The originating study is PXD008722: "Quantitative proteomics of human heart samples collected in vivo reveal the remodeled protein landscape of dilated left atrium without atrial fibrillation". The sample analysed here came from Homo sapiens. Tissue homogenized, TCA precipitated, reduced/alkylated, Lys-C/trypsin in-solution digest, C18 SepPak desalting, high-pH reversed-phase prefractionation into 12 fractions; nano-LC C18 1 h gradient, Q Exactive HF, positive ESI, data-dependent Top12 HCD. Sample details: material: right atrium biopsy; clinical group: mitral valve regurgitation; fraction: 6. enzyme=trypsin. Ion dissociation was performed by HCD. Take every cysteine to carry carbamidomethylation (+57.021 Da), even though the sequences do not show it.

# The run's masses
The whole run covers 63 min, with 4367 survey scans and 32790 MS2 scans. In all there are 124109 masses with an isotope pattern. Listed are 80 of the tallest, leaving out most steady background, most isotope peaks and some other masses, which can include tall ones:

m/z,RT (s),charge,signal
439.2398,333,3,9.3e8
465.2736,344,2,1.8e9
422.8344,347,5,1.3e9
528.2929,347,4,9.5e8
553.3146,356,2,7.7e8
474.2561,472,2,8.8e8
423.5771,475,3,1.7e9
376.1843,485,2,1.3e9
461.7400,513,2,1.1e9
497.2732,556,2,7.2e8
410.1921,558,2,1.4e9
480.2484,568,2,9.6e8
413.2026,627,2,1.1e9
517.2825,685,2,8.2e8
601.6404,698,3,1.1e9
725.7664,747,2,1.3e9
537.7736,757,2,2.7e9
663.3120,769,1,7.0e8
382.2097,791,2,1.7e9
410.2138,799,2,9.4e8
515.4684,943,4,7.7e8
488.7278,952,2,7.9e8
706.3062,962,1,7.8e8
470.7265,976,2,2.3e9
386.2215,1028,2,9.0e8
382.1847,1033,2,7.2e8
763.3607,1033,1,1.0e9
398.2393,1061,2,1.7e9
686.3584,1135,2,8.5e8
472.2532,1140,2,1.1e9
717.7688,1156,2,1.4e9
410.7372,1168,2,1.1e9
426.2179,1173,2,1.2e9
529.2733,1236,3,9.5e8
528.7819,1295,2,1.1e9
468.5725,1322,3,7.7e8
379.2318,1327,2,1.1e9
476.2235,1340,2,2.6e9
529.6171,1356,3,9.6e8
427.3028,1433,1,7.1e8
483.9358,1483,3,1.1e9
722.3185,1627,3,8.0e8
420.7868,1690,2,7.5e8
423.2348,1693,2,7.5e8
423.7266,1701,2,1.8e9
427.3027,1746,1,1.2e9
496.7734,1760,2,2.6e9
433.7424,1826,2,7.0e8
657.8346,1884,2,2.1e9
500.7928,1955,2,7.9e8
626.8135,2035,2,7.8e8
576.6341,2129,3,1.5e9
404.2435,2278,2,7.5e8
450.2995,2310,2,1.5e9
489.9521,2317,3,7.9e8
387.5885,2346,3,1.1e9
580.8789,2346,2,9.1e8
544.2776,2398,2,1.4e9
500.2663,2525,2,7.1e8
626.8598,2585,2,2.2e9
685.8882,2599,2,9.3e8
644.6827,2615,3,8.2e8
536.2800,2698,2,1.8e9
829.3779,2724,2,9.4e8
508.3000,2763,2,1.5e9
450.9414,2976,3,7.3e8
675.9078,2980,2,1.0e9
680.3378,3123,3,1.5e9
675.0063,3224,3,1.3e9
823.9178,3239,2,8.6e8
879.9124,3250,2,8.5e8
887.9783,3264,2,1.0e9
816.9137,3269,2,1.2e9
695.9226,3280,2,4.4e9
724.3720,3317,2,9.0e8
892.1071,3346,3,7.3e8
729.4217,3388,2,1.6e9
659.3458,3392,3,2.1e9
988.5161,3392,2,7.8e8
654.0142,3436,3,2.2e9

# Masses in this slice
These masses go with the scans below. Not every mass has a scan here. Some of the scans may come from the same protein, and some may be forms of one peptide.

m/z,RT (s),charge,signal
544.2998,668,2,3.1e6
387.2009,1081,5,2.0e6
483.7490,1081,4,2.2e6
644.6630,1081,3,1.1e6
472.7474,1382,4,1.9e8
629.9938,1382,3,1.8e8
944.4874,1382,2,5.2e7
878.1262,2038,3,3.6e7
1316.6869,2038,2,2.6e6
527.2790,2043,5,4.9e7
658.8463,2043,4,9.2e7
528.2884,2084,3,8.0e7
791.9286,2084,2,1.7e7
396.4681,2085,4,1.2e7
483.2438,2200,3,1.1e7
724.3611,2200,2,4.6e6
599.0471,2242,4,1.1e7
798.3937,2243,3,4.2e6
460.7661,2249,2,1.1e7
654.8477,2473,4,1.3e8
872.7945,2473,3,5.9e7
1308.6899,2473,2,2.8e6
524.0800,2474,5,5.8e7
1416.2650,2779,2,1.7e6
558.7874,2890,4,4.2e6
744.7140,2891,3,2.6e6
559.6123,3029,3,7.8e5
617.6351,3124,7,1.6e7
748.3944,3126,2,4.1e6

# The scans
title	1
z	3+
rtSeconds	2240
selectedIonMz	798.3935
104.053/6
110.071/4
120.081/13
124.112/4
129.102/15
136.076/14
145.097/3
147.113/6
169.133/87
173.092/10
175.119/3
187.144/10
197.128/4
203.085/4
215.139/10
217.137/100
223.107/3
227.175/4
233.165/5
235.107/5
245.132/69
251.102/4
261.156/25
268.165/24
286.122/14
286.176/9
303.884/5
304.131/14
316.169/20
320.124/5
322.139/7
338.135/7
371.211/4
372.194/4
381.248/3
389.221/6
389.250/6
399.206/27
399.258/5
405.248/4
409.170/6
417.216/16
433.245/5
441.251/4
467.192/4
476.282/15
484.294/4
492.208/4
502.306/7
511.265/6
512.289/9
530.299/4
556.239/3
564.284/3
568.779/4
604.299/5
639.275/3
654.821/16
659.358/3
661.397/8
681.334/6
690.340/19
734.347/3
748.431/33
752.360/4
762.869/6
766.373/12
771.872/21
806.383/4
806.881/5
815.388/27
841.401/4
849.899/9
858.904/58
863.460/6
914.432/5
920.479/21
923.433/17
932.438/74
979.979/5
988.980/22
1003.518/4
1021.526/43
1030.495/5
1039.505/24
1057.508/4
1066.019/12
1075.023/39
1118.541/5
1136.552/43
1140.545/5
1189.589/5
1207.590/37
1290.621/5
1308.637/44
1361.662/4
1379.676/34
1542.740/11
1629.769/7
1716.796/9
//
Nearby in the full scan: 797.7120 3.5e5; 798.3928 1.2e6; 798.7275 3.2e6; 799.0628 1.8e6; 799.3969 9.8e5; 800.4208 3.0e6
Top candidate: LMATLFSSYATADTGDSGKSKGGK [near certain, 99%]
Labelled peaks: 104.053 (M immonium), 120.081 (F immonium), 129.102 (y1-H2O), 136.076 (Y immonium), 145.097 (internal AT-CO), 147.113 (y1), 173.092 (internal AT), 187.144 (internal TL-CO), 197.128 (internal TL-H2O), 203.085 (internal MA), 215.139 (internal TL), 217.137 (a2), 223.107 (internal SY-CO), 235.107 (internal FS), 245.132 (b2), 251.102 (internal SY), 261.156 (y3), 268.165 (internal ATL-H2O), 286.122 (internal MAT-H2O), 286.176 (internal ATL), 304.131 (internal MAT), 316.169 (b3), 320.124 (internal SSY-H2O), 322.139 (internal FSS), 338.135 (internal SSY), 389.221 (a4), 389.250 (y4), 399.206 (b4-H2O), 409.170 (internal SSYA), 417.216 (b4), 433.245 (internal ATLF), 476.282 (y5), 502.306 (a5), 511.265 (y11(2+)), 512.289 (b5-H2O), 530.299 (b5), 568.779 (y12(2+)), 604.299 (y13(2+)), 654.821 (y14(2+)), 659.358 (b6-H2O), 661.397 (y7), 681.334 (y15-H2O(2+)), 690.340 (y15(2+)), 748.431 (y8), 762.869 (y16-H2O(2+)), 771.872 (y16(2+)), 806.383 (y17-H2O(2+)), 806.881 (y17-NH3(2+)), 815.388 (y17(2+)), 849.899 (y18-H2O(2+)), 858.904 (y18(2+)), 863.460 (y9), 920.479 (y10), 923.433 (y19-H2O(2+)), 932.438 (y19(2+)), 979.979 (y20-H2O(2+)), 988.980 (y20(2+)), 1003.518 (y11-H2O), 1021.526 (y11), 1030.495 (y21-H2O(2+)), 1039.505 (y21(2+)), 1066.019 (y22-H2O(2+)), 1075.023 (y22(2+)), 1118.541 (y12-H2O), 1136.552 (y12), 1140.545 (y23(2+)), 1189.589 (y13-H2O), 1207.590 (y13), 1290.621 (y14-H2O), 1308.637 (y14), 1361.662 (y15-H2O), 1379.676 (y15), 1542.740 (y16), 1629.769 (y17), 1716.796 (y18)

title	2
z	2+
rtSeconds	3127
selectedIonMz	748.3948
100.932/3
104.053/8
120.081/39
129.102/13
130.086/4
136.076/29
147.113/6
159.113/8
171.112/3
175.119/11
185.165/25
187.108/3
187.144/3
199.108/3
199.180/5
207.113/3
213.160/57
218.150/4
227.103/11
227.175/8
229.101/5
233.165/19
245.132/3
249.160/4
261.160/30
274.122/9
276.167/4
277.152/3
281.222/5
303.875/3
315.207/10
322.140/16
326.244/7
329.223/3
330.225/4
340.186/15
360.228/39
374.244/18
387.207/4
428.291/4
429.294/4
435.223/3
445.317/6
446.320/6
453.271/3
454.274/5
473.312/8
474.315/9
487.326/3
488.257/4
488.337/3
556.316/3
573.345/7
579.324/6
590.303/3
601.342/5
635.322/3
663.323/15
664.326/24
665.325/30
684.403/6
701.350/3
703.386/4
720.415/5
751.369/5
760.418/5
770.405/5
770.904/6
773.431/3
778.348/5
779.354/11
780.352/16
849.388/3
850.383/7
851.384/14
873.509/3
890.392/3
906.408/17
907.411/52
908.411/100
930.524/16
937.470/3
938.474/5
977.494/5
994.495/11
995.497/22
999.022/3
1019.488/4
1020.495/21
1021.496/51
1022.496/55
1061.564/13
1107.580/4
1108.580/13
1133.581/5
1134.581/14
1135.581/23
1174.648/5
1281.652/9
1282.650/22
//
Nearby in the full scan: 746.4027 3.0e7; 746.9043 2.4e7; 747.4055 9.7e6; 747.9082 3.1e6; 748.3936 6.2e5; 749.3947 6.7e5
Top candidate: SAYLMGLNSADLLK [very likely, 90%]
Labelled peaks: 104.053 (M immonium), 129.102 (y1-H2O), 130.086 (y1-NH3), 136.076 (Y immonium), 147.113 (y1), 322.140 (b3), 435.223 (b4), 760.418 (y7), 873.509 (y8), 930.524 (y9), 1061.564 (y10), 1174.648 (y11)

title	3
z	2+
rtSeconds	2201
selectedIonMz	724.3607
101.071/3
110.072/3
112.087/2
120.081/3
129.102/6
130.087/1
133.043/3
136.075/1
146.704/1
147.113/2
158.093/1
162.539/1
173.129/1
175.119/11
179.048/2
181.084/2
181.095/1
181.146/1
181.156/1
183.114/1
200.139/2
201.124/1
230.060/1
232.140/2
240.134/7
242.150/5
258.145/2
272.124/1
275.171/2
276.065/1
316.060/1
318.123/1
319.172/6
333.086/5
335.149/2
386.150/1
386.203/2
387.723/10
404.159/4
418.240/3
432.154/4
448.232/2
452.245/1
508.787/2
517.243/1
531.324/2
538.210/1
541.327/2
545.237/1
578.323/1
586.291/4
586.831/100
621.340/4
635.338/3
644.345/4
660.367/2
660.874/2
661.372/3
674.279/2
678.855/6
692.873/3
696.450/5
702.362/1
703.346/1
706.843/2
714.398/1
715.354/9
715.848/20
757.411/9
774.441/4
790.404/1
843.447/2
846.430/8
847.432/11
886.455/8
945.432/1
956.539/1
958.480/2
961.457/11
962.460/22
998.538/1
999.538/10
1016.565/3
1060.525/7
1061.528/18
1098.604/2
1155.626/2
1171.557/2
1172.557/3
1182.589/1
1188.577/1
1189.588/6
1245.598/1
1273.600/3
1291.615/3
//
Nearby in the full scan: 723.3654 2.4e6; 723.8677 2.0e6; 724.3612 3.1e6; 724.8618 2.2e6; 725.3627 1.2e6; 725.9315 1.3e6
Top candidate: CN[+0.9840]GVLEGIRICR [near certain, 99%]
Labelled peaks: 112.087 (R-NH3 immonium), 133.043 (a1), 158.093 (y1-NH3), 175.119 (y1), 272.124 (internal N[+0.9840]GV), 276.065 (b2), 316.060 (b3-NH3), 318.123 (y2-NH3), 333.086 (b3), 335.149 (y2), 387.723 (y6(2+)), 404.159 (a4), 432.154 (b4), 448.232 (y3), 452.245 (y7(2+)), 508.787 (y8(2+)), 517.243 (a5), 545.237 (b5), 578.323 (y10-NH3(2+)), 586.831 (y10(2+)), 635.338 (y11-H2O(2+)), 644.345 (y11(2+)), 674.279 (b6), 715.354 (parent-H2O(2+)), 715.848 (parent-NH3(2+)), 757.411 (y6-NH3), 774.441 (y6), 886.455 (y7-NH3), 999.538 (y8-NH3), 1016.565 (y8), 1098.604 (y9-NH3), 1155.626 (y10-NH3), 1245.598 (a11), 1273.600 (b11)

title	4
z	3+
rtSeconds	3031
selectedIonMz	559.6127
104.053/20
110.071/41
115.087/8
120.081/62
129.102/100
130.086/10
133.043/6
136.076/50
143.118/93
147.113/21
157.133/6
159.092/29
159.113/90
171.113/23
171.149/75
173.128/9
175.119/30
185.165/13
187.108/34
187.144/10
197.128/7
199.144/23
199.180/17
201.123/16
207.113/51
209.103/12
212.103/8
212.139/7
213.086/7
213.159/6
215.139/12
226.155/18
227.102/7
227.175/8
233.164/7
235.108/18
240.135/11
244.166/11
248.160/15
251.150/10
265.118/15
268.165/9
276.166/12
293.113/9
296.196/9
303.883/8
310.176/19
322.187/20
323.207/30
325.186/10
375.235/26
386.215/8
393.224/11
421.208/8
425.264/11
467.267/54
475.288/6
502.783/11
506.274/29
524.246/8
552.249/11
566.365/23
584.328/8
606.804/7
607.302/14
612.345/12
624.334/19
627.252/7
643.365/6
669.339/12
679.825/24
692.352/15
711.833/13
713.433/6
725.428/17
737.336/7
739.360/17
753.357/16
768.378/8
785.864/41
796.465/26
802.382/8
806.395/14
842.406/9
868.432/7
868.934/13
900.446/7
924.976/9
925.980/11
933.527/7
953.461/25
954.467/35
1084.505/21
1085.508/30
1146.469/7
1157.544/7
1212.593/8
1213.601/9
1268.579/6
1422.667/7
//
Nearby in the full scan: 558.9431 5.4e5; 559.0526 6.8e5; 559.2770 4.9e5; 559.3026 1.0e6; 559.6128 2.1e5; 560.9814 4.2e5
Top candidate: AVYEKMFNWMVTR as its M+2 isotope [near certain, 99%]
Labelled peaks: 104.053 (M immonium), 120.081 (F immonium), 136.076 (Y immonium), 143.118 (a2), 159.092 (W immonium), 171.113 (b2), 175.119 (y1), 276.166 (y2), 375.235 (y3), 421.208 (internal YEK), 506.274 (y4), 552.249 (internal YEKM), 606.804 (y9(2+)), 607.302 (y9(2+) 13C), 692.352 (y5), 802.382 (y12(2+)), 806.395 (y6), 953.461 (y7), 954.467 (y7 13C), 1084.505 (y8), 1085.508 (y8 13C), 1212.593 (y9), 1213.601 (y9 13C)

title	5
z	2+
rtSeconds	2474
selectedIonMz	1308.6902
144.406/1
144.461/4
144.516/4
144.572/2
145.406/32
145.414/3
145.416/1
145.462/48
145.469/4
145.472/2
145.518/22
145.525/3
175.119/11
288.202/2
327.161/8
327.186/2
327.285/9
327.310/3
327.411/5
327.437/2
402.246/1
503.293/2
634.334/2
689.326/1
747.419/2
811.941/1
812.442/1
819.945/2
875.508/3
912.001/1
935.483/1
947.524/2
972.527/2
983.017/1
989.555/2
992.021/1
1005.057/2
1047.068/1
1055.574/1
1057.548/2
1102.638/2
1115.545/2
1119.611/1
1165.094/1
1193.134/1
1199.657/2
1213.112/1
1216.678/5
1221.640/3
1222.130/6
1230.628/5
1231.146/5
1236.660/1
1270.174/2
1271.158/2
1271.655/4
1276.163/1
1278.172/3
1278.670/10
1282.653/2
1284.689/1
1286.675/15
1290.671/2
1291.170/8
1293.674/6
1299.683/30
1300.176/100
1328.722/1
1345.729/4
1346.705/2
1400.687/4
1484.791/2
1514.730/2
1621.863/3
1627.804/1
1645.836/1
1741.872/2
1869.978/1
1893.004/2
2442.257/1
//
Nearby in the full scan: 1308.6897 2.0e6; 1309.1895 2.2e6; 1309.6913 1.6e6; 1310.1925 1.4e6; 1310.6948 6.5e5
Top candidate: GSSFQTVSALHRENLNKLMTNLR [near certain, 99%]
Labelled peaks: 175.119 (y1), 288.202 (y2), 402.246 (y3), 503.293 (y4), 634.334 (y5), 689.326 (b7-H2O), 747.419 (y6), 819.945 (y13(2+)), 875.508 (y7), 912.001 (y15(2+)), 935.483 (b17(2+)), 972.527 (y8-NH3), 983.017 (b18-H2O(2+)), 989.555 (y8), 992.021 (b18(2+)), 1005.057 (y17(2+)), 1047.068 (y18-NH3(2+)), 1055.574 (y18(2+)), 1057.548 (b19(2+)), 1102.638 (y9), 1115.545 (b11), 1119.611 (y19(2+)), 1165.094 (b21(2+)), 1193.134 (y20(2+)), 1199.657 (y10-NH3), 1213.112 (b22-NH3(2+)), 1216.678 (y10), 1221.640 (b22(2+)), 1236.660 (y21(2+)), 1271.158 (y22-H2O(2+)), 1271.655 (b12), 1299.683 (parent-H2O(2+)), 1300.176 (parent-NH3(2+)), 1345.729 (y11), 1400.687 (b13), 1484.791 (y12-NH3), 1514.730 (b14), 1621.863 (y13-NH3), 1627.804 (b15), 1741.872 (b16), 1869.978 (b17), 1893.004 (y16-NH3), 2442.257 (b22)

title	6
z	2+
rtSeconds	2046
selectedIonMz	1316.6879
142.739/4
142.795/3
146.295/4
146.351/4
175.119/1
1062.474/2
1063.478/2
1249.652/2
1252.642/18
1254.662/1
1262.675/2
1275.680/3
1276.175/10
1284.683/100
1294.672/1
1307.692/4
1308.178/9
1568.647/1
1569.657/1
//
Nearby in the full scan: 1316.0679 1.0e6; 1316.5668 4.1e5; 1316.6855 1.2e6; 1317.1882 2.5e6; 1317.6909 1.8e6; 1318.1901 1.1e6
Top candidate: GSSFQTVSALHRENLNKLM[+15.9949]TNLR [toss-up, 60%]
Labelled peaks: 175.119 (y1), 1284.683 (parent-CH4SO(2+)), 1307.692 (parent-H2O(2+)), 1308.178 (parent-NH3(2+))

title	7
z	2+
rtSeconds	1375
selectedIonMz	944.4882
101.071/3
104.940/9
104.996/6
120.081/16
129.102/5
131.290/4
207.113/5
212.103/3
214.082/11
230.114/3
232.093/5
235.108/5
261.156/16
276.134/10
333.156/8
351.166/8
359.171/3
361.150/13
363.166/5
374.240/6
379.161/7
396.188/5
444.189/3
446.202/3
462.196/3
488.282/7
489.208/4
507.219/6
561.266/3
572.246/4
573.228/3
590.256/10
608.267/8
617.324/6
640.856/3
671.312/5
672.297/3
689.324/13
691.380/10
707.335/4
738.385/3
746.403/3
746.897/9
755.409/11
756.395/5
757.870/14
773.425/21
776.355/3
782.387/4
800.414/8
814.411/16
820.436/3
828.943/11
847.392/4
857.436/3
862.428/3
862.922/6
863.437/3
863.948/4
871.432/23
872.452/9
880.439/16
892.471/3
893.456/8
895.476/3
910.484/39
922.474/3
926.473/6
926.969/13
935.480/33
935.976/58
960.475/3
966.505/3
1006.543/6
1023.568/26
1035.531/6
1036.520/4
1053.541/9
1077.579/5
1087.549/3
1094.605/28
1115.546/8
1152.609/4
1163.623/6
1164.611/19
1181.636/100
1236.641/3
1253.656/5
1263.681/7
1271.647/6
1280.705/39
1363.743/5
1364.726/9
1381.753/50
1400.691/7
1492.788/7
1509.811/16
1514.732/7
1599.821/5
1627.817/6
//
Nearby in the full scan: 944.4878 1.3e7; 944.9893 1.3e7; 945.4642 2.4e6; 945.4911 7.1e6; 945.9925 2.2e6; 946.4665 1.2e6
Relative to scan 5, this peptide measures about 728.40 Da lighter. Recurring here: scan 5's b11, b12, b13, b14 and b15. Moved by the same mass, divided by the ion's charge: that scan's y8 to 261.156 (y2 here), y9 to 374.240 (y3 here), y10 to 488.282 (y4 here), y11 to 617.324 (y5 here), y17(2+) to 640.856 (y11(2+) here).
Top candidate: GSSFQTVSALHRENLNK [near certain, 99%]
Labelled peaks: 101.071 (Q immonium), 120.081 (F immonium), 129.102 (y1-H2O), 207.113 (internal SF-CO), 212.103 (internal QT-H2O), 214.082 (b3-H2O), 230.114 (internal QT), 232.093 (b3), 235.108 (internal SF), 261.156 (y2), 276.134 (internal FQ), 351.166 (a4), 361.150 (b4-H2O), 363.166 (internal SFQ), 374.240 (y3), 379.161 (b4), 488.282 (y4), 489.208 (b5-H2O), 507.219 (b5), 590.256 (b6-H2O), 608.267 (b6), 617.324 (y5), 640.856 (y11(2+)), 689.324 (b7-H2O), 691.380 (y12(2+)), 707.335 (b7), 746.403 (y13-H2O(2+)), 746.897 (y13-NH3(2+)), 755.409 (y13(2+)), 756.395 (y6-NH3), 757.870 (b14(2+)), 773.425 (y6), 776.355 (b8-H2O), 814.411 (b15(2+)), 820.436 (y14-NH3(2+)), 828.943 (y14(2+)), 847.392 (b9-H2O), 862.428 (b16-H2O(2+)), 862.922 (b16-NH3(2+)), 863.948 (y15-NH3(2+)), 871.432 (b16(2+)), 872.452 (y15(2+)), 892.471 (y7-H2O), 893.456 (y7-NH3), 910.484 (y7), 935.480 (parent-H2O(2+)), 935.976 (parent-NH3(2+)), 960.475 (b10-H2O), 1006.543 (y8-NH3), 1023.568 (y8), 1077.579 (y9-NH3), 1087.549 (a11), 1094.605 (y9), 1115.546 (b11), 1163.623 (y10-H2O), 1164.611 (y10-NH3), 1181.636 (y10), 1263.681 (y11-NH3), 1271.647 (b12), 1280.705 (y11), 1363.743 (y12-H2O), 1364.726 (y12-NH3), 1381.753 (y12), 1400.691 (b13), 1492.788 (y13-NH3), 1509.811 (y13), 1514.732 (b14), 1599.821 (a15), 1627.817 (b15)

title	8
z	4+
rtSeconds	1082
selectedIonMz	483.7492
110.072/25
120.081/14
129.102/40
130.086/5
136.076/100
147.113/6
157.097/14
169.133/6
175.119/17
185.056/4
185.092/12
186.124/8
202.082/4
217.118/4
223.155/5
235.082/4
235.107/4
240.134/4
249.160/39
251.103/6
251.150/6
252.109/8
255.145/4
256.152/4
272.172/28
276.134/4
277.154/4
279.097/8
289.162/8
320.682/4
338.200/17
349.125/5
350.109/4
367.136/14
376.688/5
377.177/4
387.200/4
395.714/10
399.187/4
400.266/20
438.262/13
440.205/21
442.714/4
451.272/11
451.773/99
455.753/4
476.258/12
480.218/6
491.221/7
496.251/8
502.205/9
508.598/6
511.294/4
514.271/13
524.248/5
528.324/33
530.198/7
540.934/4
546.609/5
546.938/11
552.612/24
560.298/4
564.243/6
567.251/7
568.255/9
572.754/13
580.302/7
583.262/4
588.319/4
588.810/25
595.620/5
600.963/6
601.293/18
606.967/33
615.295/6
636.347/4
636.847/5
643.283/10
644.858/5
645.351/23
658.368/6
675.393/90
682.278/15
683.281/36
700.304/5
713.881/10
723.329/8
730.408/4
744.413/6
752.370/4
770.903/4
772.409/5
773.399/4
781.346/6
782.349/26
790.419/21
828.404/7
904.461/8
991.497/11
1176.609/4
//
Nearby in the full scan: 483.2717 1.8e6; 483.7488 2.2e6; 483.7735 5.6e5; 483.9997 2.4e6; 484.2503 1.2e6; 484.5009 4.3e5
Top candidate: LYDNHLGKSNN[+0.9840]FQKPR [near certain, 99%]
Labelled peaks: 110.072 (H immonium), 120.081 (F immonium), 136.076 (Y immonium), 175.119 (y1), 186.124 (internal GK), 202.082 (internal SN), 223.155 (internal HL-CO), 249.160 (a2), 251.103 (internal YD-CO), 251.150 (internal HL), 252.109 (internal NH), 255.145 (y2-NH3), 256.152 (y4-NH3(2+)), 272.172 (y2), 276.134 (internal FQ), 277.154 (b2), 279.097 (internal YD), 338.200 (y5(2+)), 367.136 (internal DNH), 387.200 (y6-NH3(2+)), 395.714 (y6(2+)), 400.266 (y3), 476.258 (y12(3+)), 480.218 (internal DNHL), 496.251 (y8(2+)), 511.294 (y4-NH3), 514.271 (y13(3+)), 528.324 (y4), 530.198 (internal YDNH), 552.612 (y14(3+)), 560.298 (y9(2+)), 588.810 (y10(2+)), 606.967 (y15(3+)), 636.347 (y11-H2O(2+)), 636.847 (y11-H2O(2+) 13C), 643.283 (b5), 645.351 (y11(2+)), 658.368 (y5-NH3), 675.393 (y5), 713.881 (y12(2+)), 770.903 (y13(2+)), 773.399 (y6-NH3), 790.419 (y6), 904.461 (y7), 991.497 (y8), 1176.609 (y10)

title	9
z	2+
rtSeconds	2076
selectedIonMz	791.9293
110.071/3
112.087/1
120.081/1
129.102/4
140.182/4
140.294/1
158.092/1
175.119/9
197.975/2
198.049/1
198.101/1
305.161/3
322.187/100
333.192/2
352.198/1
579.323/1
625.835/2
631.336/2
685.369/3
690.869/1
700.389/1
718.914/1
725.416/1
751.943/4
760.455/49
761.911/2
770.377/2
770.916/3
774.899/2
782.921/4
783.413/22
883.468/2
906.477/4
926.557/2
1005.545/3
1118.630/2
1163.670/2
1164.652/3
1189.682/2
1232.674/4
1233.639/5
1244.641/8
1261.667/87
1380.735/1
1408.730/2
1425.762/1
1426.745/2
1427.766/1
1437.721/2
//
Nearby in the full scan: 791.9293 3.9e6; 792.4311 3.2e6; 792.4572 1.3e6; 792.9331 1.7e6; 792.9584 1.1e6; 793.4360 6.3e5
Top candidate: KGFPNRILYGDFR [near certain, 99%]
Labelled peaks: 112.087 (R-NH3 immonium), 120.081 (F immonium), 158.092 (y1-NH3), 175.119 (y1), 305.161 (y2-NH3), 322.187 (y2), 333.192 (b3), 625.835 (y10(2+)), 631.336 (b11(2+)), 700.389 (b6), 770.377 (y6), 782.921 (parent-H2O(2+)), 783.413 (parent-NH3(2+)), 883.468 (y7), 926.557 (b8), 1233.639 (y10-NH3), 1244.641 (b11-NH3), 1261.667 (b11), 1380.735 (a12), 1408.730 (b12), 1437.721 (y12-NH3)
Apparently also in the isolation window: TLHNLVIQYAAQGR, 2+, precursor 792.44. Ions: 352.198 (b3), 579.323 (b5), 906.477 (y8), 1005.545 (y9), 1118.630 (y10), 1232.674 (y11)

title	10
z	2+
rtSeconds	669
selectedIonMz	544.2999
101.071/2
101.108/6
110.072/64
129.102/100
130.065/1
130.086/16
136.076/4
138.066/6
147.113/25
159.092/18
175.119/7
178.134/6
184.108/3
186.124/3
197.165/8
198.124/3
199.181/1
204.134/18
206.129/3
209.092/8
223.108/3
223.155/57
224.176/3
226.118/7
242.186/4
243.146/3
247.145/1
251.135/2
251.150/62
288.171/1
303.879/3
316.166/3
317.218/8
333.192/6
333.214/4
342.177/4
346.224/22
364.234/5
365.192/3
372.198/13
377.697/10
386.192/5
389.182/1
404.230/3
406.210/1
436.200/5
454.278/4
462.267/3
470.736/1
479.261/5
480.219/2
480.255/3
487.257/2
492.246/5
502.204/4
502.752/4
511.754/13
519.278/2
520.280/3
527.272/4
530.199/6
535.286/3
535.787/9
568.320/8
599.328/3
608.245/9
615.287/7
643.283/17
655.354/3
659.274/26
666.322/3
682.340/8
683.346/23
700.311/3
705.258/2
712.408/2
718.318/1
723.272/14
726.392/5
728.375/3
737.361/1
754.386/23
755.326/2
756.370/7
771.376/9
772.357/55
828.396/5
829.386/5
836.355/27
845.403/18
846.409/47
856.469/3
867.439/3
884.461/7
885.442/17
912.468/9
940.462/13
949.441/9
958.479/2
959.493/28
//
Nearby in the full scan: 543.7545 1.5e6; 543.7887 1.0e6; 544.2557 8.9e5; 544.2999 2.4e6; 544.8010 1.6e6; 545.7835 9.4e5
Top candidate: KLYDNHLGK [near certain, 99%]
Labelled peaks: 101.108 (a1), 110.072 (H immonium), 129.102 (y1-H2O), 130.086 (y1-NH3), 136.076 (Y immonium), 147.113 (y1), 186.124 (y2-H2O), 204.134 (y2), 224.176 (b2-H2O), 242.186 (b2), 317.218 (y3), 342.177 (y6(2+)), 365.192 (internal NHL), 386.192 (b6(2+)), 454.278 (y4), 480.219 (internal DNHL), 480.255 (y8(2+)), 520.280 (b4), 530.199 (internal YDNH), 535.787 (parent-NH3(2+)), 568.320 (y5), 666.322 (y6-NH3), 683.346 (y6), 771.376 (b6), 828.396 (y7-H2O), 829.386 (y7-NH3), 846.409 (y7), 856.469 (a7), 867.439 (b7-NH3), 884.461 (b7), 959.493 (y8)

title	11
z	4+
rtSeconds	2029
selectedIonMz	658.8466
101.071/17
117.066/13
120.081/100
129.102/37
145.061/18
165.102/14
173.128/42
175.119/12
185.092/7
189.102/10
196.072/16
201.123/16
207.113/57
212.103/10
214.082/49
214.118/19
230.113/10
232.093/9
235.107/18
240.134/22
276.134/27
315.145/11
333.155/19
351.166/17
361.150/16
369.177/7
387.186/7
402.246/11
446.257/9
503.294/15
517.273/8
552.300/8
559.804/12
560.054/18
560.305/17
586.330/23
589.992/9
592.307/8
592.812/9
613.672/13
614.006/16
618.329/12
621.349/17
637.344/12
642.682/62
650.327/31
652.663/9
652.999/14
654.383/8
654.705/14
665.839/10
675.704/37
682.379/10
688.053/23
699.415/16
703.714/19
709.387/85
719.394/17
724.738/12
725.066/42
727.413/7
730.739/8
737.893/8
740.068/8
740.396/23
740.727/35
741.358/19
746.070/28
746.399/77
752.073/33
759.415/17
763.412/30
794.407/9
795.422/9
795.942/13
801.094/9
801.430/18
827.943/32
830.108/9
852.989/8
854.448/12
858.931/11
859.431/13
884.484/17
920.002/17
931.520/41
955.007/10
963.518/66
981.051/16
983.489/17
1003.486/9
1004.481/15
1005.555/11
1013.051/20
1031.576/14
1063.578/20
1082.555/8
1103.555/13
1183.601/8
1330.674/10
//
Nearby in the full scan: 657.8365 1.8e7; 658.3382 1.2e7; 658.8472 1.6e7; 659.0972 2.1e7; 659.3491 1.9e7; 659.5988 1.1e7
Relative to scan 5, this peptide measures about 15.99 Da heavier. The peaks in common include that scan's y1, y3 and y4. Moved by the same mass, divided by the ion's charge: that scan's y5 to 650.327, y6 to 763.412, y8 to 1005.555, y13(2+) to 827.943, y15(2+) to 920.002.
Top candidate: GSSFQTVSALHRENLNKLM[+15.9949]TNLR [near certain, 99%]
Labelled peaks: 101.071 (Q immonium), 117.066 (a2), 120.081 (F immonium), 145.061 (b2), 173.128 (internal TV-CO), 175.119 (y1), 201.123 (internal TV), 207.113 (internal SF-CO), 212.103 (internal QT-H2O), 214.082 (b3-H2O), 230.113 (internal QT), 232.093 (b3), 235.107 (internal SF), 276.134 (internal FQ), 361.150 (b4-H2O), 402.246 (y3), 446.257 (y7(2+)), 503.294 (y4), 552.300 (y13(3+)), 586.330 (y5-CH4SO), 589.992 (y14(3+)), 613.672 (y15(3+)), 614.006 (y15(3+) 13C), 642.682 (y16(3+)), 650.327 (y5), 675.704 (y17(3+)), 699.415 (y6-CH4SO), 709.387 (y18(3+)), 727.413 (y12-CH4SO(2+)), 752.073 (y19(3+)), 759.415 (y12(2+)), 763.412 (y6), 795.942 (y13-CH4SO(2+)), 801.094 (y20(3+)), 801.430 (y20(3+) 13C), 827.943 (y13(2+)), 830.108 (y21(3+)), 884.484 (y14(2+)), 920.002 (y15(2+)), 931.520 (y16-CH4SO(2+)), 955.007 (y16-NH3(2+)), 963.518 (y16(2+)), 981.051 (y17-CH4SO(2+)), 1005.555 (y8), 1013.051 (y17(2+)), 1031.576 (y18-CH4SO(2+)), 1063.578 (y18(2+))

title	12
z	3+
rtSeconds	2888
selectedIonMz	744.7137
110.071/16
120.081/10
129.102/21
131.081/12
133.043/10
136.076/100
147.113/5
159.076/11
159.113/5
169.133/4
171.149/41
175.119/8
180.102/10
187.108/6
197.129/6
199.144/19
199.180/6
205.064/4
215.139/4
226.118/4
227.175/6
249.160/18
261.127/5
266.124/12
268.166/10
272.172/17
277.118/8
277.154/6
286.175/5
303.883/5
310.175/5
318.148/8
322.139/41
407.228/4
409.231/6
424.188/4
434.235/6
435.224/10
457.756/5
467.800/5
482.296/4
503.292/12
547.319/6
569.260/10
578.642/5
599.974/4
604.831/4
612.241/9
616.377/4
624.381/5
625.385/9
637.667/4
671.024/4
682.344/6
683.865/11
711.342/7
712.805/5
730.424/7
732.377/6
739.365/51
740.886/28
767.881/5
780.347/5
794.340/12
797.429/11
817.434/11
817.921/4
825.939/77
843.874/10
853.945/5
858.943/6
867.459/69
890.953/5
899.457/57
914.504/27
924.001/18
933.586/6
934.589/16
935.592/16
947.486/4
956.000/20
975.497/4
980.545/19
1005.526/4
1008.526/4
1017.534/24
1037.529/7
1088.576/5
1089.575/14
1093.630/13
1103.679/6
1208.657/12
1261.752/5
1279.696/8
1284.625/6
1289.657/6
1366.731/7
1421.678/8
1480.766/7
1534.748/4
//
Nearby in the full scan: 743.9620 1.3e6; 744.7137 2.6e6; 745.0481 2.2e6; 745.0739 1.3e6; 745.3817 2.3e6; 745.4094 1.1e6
Top candidate: SAYLM[+15.9949]GLNSADLLKGLCHPR [near certain, 99%]
Labelled peaks: 110.071 (H immonium), 131.081 (a2), 133.043 (C(cam) immonium), 136.076 (Y immonium), 159.076 (b2), 175.119 (y1), 199.180 (internal LL-CO), 205.064 (internal M[+15.9949]G), 227.175 (internal LL), 249.160 (internal YL-CO), 261.127 (internal LM[+15.9949]), 272.172 (y2), 277.154 (internal YL), 318.148 (internal LM[+15.9949]G), 322.139 (b3), 407.228 (a4), 409.231 (y3), 424.188 (internal YLM[+15.9949]), 434.235 (y7(2+)), 435.224 (b4), 547.319 (y9(2+)), 569.260 (y4), 604.831 (y10(2+)), 637.667 (y17(3+)), 682.344 (y5), 683.865 (y12(2+)), 732.377 (y13-NH3(2+)), 739.365 (y6), 740.886 (y13(2+)), 797.429 (y14(2+)), 817.434 (y15-NH3(2+)), 825.939 (y15(2+)), 867.459 (y7), 899.457 (y16(2+)), 924.001 (y17-CH4SO(2+)), 947.486 (y17-NH3(2+)), 956.000 (y17(2+)), 980.545 (y8), 1005.526 (y18-CH4SO(2+)), 1037.529 (y18(2+)), 1093.630 (y9), 1208.657 (y10), 1279.696 (y11), 1366.731 (y12), 1480.766 (y13)

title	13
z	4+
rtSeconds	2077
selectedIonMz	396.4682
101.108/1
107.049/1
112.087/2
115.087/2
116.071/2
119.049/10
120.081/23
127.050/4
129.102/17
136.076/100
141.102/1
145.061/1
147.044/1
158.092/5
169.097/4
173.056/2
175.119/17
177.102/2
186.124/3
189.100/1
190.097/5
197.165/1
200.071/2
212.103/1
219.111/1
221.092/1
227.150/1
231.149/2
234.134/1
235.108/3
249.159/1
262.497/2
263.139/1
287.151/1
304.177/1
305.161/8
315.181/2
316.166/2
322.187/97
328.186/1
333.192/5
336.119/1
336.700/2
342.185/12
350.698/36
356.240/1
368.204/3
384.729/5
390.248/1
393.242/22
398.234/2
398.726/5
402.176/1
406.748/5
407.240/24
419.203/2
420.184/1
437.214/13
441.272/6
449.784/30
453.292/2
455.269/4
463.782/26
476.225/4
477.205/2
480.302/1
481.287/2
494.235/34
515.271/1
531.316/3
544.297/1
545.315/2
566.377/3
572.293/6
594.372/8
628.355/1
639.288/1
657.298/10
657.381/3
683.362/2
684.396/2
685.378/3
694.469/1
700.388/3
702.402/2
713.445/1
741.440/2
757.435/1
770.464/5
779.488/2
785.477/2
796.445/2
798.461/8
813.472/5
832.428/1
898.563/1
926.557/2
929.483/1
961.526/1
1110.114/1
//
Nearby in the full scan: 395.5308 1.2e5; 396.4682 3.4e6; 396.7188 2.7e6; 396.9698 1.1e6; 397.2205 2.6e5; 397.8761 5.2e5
The same neutral mass as scan 9, in a different charge state and at about the same time. The peaks in common include that scan's b3, b6, b8, y1 and y2.
Top candidate: KGFPNRILYGDFR [near certain, 99%]
Labelled peaks: 101.108 (a1), 112.087 (R-NH3 immonium), 120.081 (F immonium), 136.076 (Y immonium), 145.061 (internal GD-CO), 158.092 (y1-NH3), 169.097 (b2-NH3), 173.056 (internal GD), 175.119 (y1), 186.124 (b2), 212.103 (internal PN), 219.111 (y3(2+)), 221.092 (internal YG), 234.134 (b6(3+)), 304.177 (y2-H2O), 305.161 (y2-NH3), 315.181 (b3-H2O), 316.166 (b3-NH3), 322.187 (y2), 333.192 (b3), 336.119 (internal YGD), 342.185 (b6-NH3(2+)), 350.698 (b6(2+)), 368.204 (internal PNR), 398.234 (b7-H2O(2+)), 398.726 (b7-NH3(2+)), 407.240 (b7(2+)), 419.203 (y3-H2O), 420.184 (y3-NH3), 437.214 (y3), 455.269 (b8-NH3(2+)), 463.782 (b8(2+)), 476.225 (y4-H2O), 477.205 (y4-NH3), 481.287 (internal PNRI), 494.235 (y4), 515.271 (internal FPNR), 545.315 (b9(2+)), 594.372 (internal PNRIL), 639.288 (y5-H2O), 657.298 (y5), 683.362 (b6-NH3), 700.388 (b6), 757.435 (internal PNRILY), 785.477 (a7), 796.445 (b7-NH3), 813.472 (b7), 898.563 (a8), 926.557 (b8)

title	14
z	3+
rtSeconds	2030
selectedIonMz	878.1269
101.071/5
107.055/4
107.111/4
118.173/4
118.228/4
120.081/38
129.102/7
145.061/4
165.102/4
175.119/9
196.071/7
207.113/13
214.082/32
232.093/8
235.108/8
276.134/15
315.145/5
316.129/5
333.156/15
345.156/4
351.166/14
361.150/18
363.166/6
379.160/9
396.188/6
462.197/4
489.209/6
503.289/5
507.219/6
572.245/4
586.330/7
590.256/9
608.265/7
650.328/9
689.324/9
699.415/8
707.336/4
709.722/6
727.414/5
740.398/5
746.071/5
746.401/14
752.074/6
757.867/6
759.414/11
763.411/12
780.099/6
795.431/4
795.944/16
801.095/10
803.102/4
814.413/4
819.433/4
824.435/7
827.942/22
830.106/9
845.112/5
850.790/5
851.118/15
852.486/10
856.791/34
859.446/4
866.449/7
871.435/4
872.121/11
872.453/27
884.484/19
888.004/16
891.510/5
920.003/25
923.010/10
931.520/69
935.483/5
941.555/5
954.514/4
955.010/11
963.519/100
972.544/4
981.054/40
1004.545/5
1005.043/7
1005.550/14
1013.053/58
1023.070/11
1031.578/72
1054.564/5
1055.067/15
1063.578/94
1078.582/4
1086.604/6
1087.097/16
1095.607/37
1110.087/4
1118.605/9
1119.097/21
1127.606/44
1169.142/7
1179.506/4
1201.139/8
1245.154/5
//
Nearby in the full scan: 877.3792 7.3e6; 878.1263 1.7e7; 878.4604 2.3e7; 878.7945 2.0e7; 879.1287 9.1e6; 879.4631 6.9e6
The same neutral mass as scan 11, in a different charge state and at about the same time. The peaks in common include that scan's y13(2+), y14(2+), y15(2+), y16(2+), y17(2+), y18(2+), y20(3+) and y21(3+).
Top candidate: GSSFQTVSALHRENLNKLM[+15.9949]TNLR [near certain, 99%]
Labelled peaks: 101.071 (Q immonium), 120.081 (F immonium), 145.061 (b2), 175.119 (y1), 207.113 (internal SF-CO), 214.082 (b3-H2O), 232.093 (b3), 235.108 (internal SF), 276.134 (internal FQ), 345.156 (internal SFQ-H2O), 351.166 (a4), 361.150 (b4-H2O), 363.166 (internal SFQ), 379.160 (b4), 489.209 (b5-H2O), 503.289 (y4), 507.219 (b5), 586.330 (y5-CH4SO), 590.256 (b6-H2O), 608.265 (b6), 650.328 (y5), 689.324 (b7-H2O), 699.415 (y6-CH4SO), 707.336 (b7), 727.414 (y12-CH4SO(2+)), 757.867 (b14(2+)), 759.414 (y12(2+)), 763.411 (y6), 795.944 (y13-CH4SO(2+)), 801.095 (y20(3+)), 814.413 (b15(2+)), 819.433 (y13-NH3(2+)), 827.942 (y13(2+)), 830.106 (y21(3+)), 852.486 (y14-CH4SO(2+)), 856.791 (parent-CH4SO(3+)), 871.435 (b16(2+)), 872.121 (parent-H2O(3+)), 872.453 (parent-NH3(3+)), 884.484 (y14(2+)), 888.004 (y15-CH4SO(2+)), 891.510 (y7), 920.003 (y15(2+)), 931.520 (y16-CH4SO(2+)), 935.483 (b17(2+)), 941.555 (y8-CH4SO), 954.514 (y16-H2O(2+)), 955.010 (y16-NH3(2+)), 963.519 (y16(2+)), 981.054 (y17-CH4SO(2+)), 1004.545 (y17-NH3(2+)), 1005.043 (y17-NH3(2+) 13C), 1005.550 (y8), 1013.053 (y17(2+)), 1031.578 (y18-CH4SO(2+)), 1054.564 (y18-H2O(2+)), 1055.067 (y18-NH3(2+)), 1063.578 (y18(2+)), 1095.607 (y19-CH4SO(2+)), 1118.605 (y19-H2O(2+)), 1119.097 (y19-NH3(2+)), 1127.606 (y19(2+)), 1169.142 (y20-CH4SO(2+)), 1201.139 (y20(2+))

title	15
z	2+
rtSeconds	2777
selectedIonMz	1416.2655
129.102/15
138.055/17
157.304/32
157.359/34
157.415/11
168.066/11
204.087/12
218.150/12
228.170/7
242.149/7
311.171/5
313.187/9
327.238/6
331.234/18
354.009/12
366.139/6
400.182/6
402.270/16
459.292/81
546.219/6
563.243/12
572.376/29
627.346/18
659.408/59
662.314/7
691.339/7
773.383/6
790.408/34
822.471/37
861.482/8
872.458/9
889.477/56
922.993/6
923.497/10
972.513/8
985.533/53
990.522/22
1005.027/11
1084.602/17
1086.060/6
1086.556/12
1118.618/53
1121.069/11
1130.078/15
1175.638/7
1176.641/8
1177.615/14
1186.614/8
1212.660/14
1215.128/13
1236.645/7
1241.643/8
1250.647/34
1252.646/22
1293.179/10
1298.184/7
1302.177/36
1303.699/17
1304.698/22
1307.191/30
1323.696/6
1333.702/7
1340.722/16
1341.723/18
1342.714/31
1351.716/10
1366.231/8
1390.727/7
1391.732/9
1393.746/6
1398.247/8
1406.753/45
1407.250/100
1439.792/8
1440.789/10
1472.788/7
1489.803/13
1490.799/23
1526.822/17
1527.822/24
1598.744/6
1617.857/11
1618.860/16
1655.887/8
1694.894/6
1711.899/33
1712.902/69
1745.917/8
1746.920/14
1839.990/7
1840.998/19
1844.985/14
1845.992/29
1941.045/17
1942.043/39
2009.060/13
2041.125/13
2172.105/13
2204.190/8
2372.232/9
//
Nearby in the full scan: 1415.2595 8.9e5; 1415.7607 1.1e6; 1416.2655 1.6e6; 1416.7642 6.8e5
Top candidate: VKVGNEYVTKGQ[+0.9840]SVQQVYYSIGALAK as its M+1 isotope [long shot, 35%]; VKVGNEYVTKGQSVQ[+0.9840]QVYYSIGALAK as its M+1 isotope [long shot, 25%]; VKVGNEYVTKGQSVQQVYYSIGALAK as its M+2 isotope [long shot, 25%]
A deamidated peptide is hard to tell from a heavier isotope of the unmodified one.
Labelled peaks (first sequence): 129.102 (y1-H2O), 218.150 (y2), 228.170 (b2), 242.149 (internal IGA), 313.187 (internal GALA), 327.238 (b3), 331.234 (y3), 400.182 (internal VGNE), 402.270 (y4), 459.292 (y5), 572.376 (y6), 627.346 (b6), 659.408 (y7), 773.383 (b7-NH3), 790.408 (b7), 822.471 (y8), 861.482 (a8), 872.458 (b8-NH3), 889.477 (b8), 923.497 (b17(2+)), 972.513 (b9-H2O), 985.533 (y9), 990.522 (b9), 1005.027 (b18(2+)), 1084.602 (y10), 1086.556 (b19(2+)), 1118.618 (b10), 1121.069 (b20-H2O(2+)), 1130.078 (b20(2+)), 1175.638 (b11), 1176.641 (b11 13C), 1177.615 (b21-H2O(2+)), 1186.614 (b21(2+)), 1212.660 (y11), 1215.128 (b22(2+)), 1241.643 (b23-H2O(2+)), 1250.647 (b23(2+)), 1252.646 (y23(2+)), 1293.179 (y24-H2O(2+)), 1298.184 (b24-H2O(2+)), 1302.177 (y24(2+)), 1304.698 (b12), 1307.191 (b24(2+)), 1323.696 (y12-NH3), 1333.702 (b25-H2O(2+)), 1340.722 (y12), 1341.723 (y12 13C), 1342.714 (b25(2+)), 1366.231 (y25(2+)), 1391.732 (b13), 1406.753 (parent-H2O(2+)), 1407.250 (parent-NH3(2+)), 1439.792 (y13), 1440.789 (y13 13C), 1472.788 (b14-H2O), 1490.799 (b14), 1526.822 (y14), 1527.822 (y14 13C), 1618.860 (b15), 1655.887 (y15), 1694.894 (y16-H2O), 1712.902 (y16), 1746.920 (b16), 1840.998 (y17), 1845.992 (b17), 1942.043 (y18), 2009.060 (b18), 2041.125 (y19), 2172.105 (b19), 2204.190 (y20), 2372.232 (b21)

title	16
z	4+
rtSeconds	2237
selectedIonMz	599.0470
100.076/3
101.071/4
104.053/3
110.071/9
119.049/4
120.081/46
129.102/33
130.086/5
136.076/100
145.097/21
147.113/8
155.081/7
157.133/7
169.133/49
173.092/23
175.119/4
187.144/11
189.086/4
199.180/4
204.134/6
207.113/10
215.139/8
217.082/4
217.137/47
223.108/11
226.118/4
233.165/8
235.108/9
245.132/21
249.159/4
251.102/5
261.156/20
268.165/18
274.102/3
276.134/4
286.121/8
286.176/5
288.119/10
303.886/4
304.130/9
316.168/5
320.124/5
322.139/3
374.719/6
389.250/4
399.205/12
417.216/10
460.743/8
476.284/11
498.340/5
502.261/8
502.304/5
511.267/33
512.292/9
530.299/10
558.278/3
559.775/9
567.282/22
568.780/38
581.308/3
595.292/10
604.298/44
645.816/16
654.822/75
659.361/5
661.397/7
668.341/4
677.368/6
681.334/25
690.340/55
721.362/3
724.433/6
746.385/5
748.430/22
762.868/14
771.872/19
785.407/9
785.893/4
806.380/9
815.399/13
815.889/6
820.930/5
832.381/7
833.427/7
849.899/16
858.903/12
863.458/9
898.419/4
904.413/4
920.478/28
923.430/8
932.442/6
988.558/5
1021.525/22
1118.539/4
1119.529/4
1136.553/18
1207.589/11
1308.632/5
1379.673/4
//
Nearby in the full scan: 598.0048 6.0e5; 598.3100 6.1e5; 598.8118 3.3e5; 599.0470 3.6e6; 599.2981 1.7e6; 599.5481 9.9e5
Same neutral mass as scan 1, at another charge and at about the same time. Shared peaks include scan 1's y13(2+), y14, y14(2+), y15, y15(2+), y16(2+), y18(2+) and y19(2+).
Top candidate: LMATLFSSYATADTGDSGKSKGGK [near certain, 99%]
Labelled peaks: 104.053 (M immonium), 120.081 (F immonium), 129.102 (y1-H2O), 130.086 (y1-NH3), 136.076 (Y immonium), 145.097 (internal AT-CO), 147.113 (y1), 155.081 (internal AT-H2O), 173.092 (internal AT), 187.144 (internal TL-CO), 189.086 (internal DT-CO), 204.134 (y2), 207.113 (internal FS-CO), 215.139 (internal TL), 217.082 (internal DT), 217.137 (a2), 223.108 (internal SY-CO), 235.108 (internal FS), 245.132 (b2), 251.102 (internal SY), 261.156 (y3), 268.165 (internal ATL-H2O), 274.102 (internal DTG), 286.121 (internal MAT-H2O), 286.176 (internal ATL), 288.119 (internal TAD), 304.130 (internal MAT), 316.168 (b3), 322.139 (internal FSS), 374.719 (y8(2+)), 389.250 (y4), 399.205 (b4-H2O), 417.216 (b4), 460.743 (y10(2+)), 476.284 (y5), 502.261 (y11-H2O(2+)), 502.304 (a5), 511.267 (y11(2+)), 512.292 (b5-H2O), 530.299 (b5), 559.775 (y12-H2O(2+)), 568.780 (y12(2+)), 595.292 (y13-H2O(2+)), 604.298 (y13(2+)), 645.816 (y14-H2O(2+)), 654.822 (y14(2+)), 659.361 (b6-H2O), 661.397 (y7), 677.368 (b6), 681.334 (y15-H2O(2+)), 690.340 (y15(2+)), 746.385 (b7-H2O), 748.430 (y8), 762.868 (y16-H2O(2+)), 771.872 (y16(2+)), 806.380 (y17-H2O(2+)), 833.427 (b8-H2O), 849.899 (y18-H2O(2+)), 858.903 (y18(2+)), 863.458 (y9), 920.478 (y10), 923.430 (y19-H2O(2+)), 932.442 (y19(2+)), 1021.525 (y11), 1118.539 (y12-H2O), 1119.529 (y12-NH3), 1136.553 (y12), 1207.589 (y13), 1308.632 (y14), 1379.673 (y15)

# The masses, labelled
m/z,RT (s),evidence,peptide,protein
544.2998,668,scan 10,KLYDNHLGK,MYH6
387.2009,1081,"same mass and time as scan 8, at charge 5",LYDNHLGKSNN[+0.9840]FQKPR,MYH6
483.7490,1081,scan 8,LYDNHLGKSNN[+0.9840]FQKPR,MYH6
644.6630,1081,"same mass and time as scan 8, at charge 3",LYDNHLGKSNN[+0.9840]FQKPR,MYH6
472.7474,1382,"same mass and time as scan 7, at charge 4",GSSFQTVSALHRENLNK,MYH6 (or a close relative)
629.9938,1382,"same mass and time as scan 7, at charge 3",GSSFQTVSALHRENLNK,MYH6 (or a close relative)
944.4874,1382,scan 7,GSSFQTVSALHRENLNK,MYH6 (or a close relative)
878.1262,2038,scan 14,GSSFQTVSALHRENLNKLM[+15.9949]TNLR,MYH6 (or a close relative)
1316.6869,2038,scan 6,GSSFQTVSALHRENLNKLM[+15.9949]TNLR (uncertain),"MYH6 (or a close relative), if the peptide is right"
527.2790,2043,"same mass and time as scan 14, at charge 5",GSSFQTVSALHRENLNKLM[+15.9949]TNLR,MYH6 (or a close relative)
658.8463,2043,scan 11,GSSFQTVSALHRENLNKLM[+15.9949]TNLR,MYH6 (or a close relative)
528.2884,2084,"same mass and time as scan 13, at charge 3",KGFPNRILYGDFR,MYH6 (or a close relative)
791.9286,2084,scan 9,KGFPNRILYGDFR,MYH6 (or a close relative)
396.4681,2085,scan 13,KGFPNRILYGDFR,MYH6 (or a close relative)
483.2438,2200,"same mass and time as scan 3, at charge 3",CN[+0.9840]GVLEGIRICR,MYH6 (or a close relative)
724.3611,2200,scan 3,CN[+0.9840]GVLEGIRICR,MYH6 (or a close relative)
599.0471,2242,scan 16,LMATLFSSYATADTGDSGKSKGGK,MYH6
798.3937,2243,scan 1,LMATLFSSYATADTGDSGKSKGGK,MYH6
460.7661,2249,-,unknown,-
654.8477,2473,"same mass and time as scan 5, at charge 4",GSSFQTVSALHRENLNKLMTNLR,MYH6 (or a close relative)
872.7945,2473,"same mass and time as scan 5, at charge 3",GSSFQTVSALHRENLNKLMTNLR,MYH6 (or a close relative)
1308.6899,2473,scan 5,GSSFQTVSALHRENLNKLMTNLR,MYH6 (or a close relative)
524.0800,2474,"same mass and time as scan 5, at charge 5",GSSFQTVSALHRENLNKLMTNLR,MYH6 (or a close relative)
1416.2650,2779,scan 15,VKVGNEYVTKGQ[+0.9840]SVQQVYYSIGALAK as its M+1 isotope (uncertain),MYH6
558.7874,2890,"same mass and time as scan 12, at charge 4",SAYLM[+15.9949]GLNSADLLKGLCHPR,MYH6 (or a close relative)
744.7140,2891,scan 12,SAYLM[+15.9949]GLNSADLLKGLCHPR,MYH6 (or a close relative)
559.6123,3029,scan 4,AVYEKMFNWMVTR as its M+2 isotope,MYH6
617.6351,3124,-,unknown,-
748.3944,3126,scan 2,SAYLMGLNSADLLK,MYH6 (or a close relative)

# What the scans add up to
- Scans 1, 2, 3, 4, 5, 7, 8, 9, 10, 11, 12, 13, 14, 15 and 16: 11 peptides of Myosin-6 (MYH6, P13533). These scans cover residues 385-443, 552-568, 617-640, 643-665 and 697-721 of its 1939 residues. 6 of the peptides could also come from a close relative. Scan 6 may belong here too.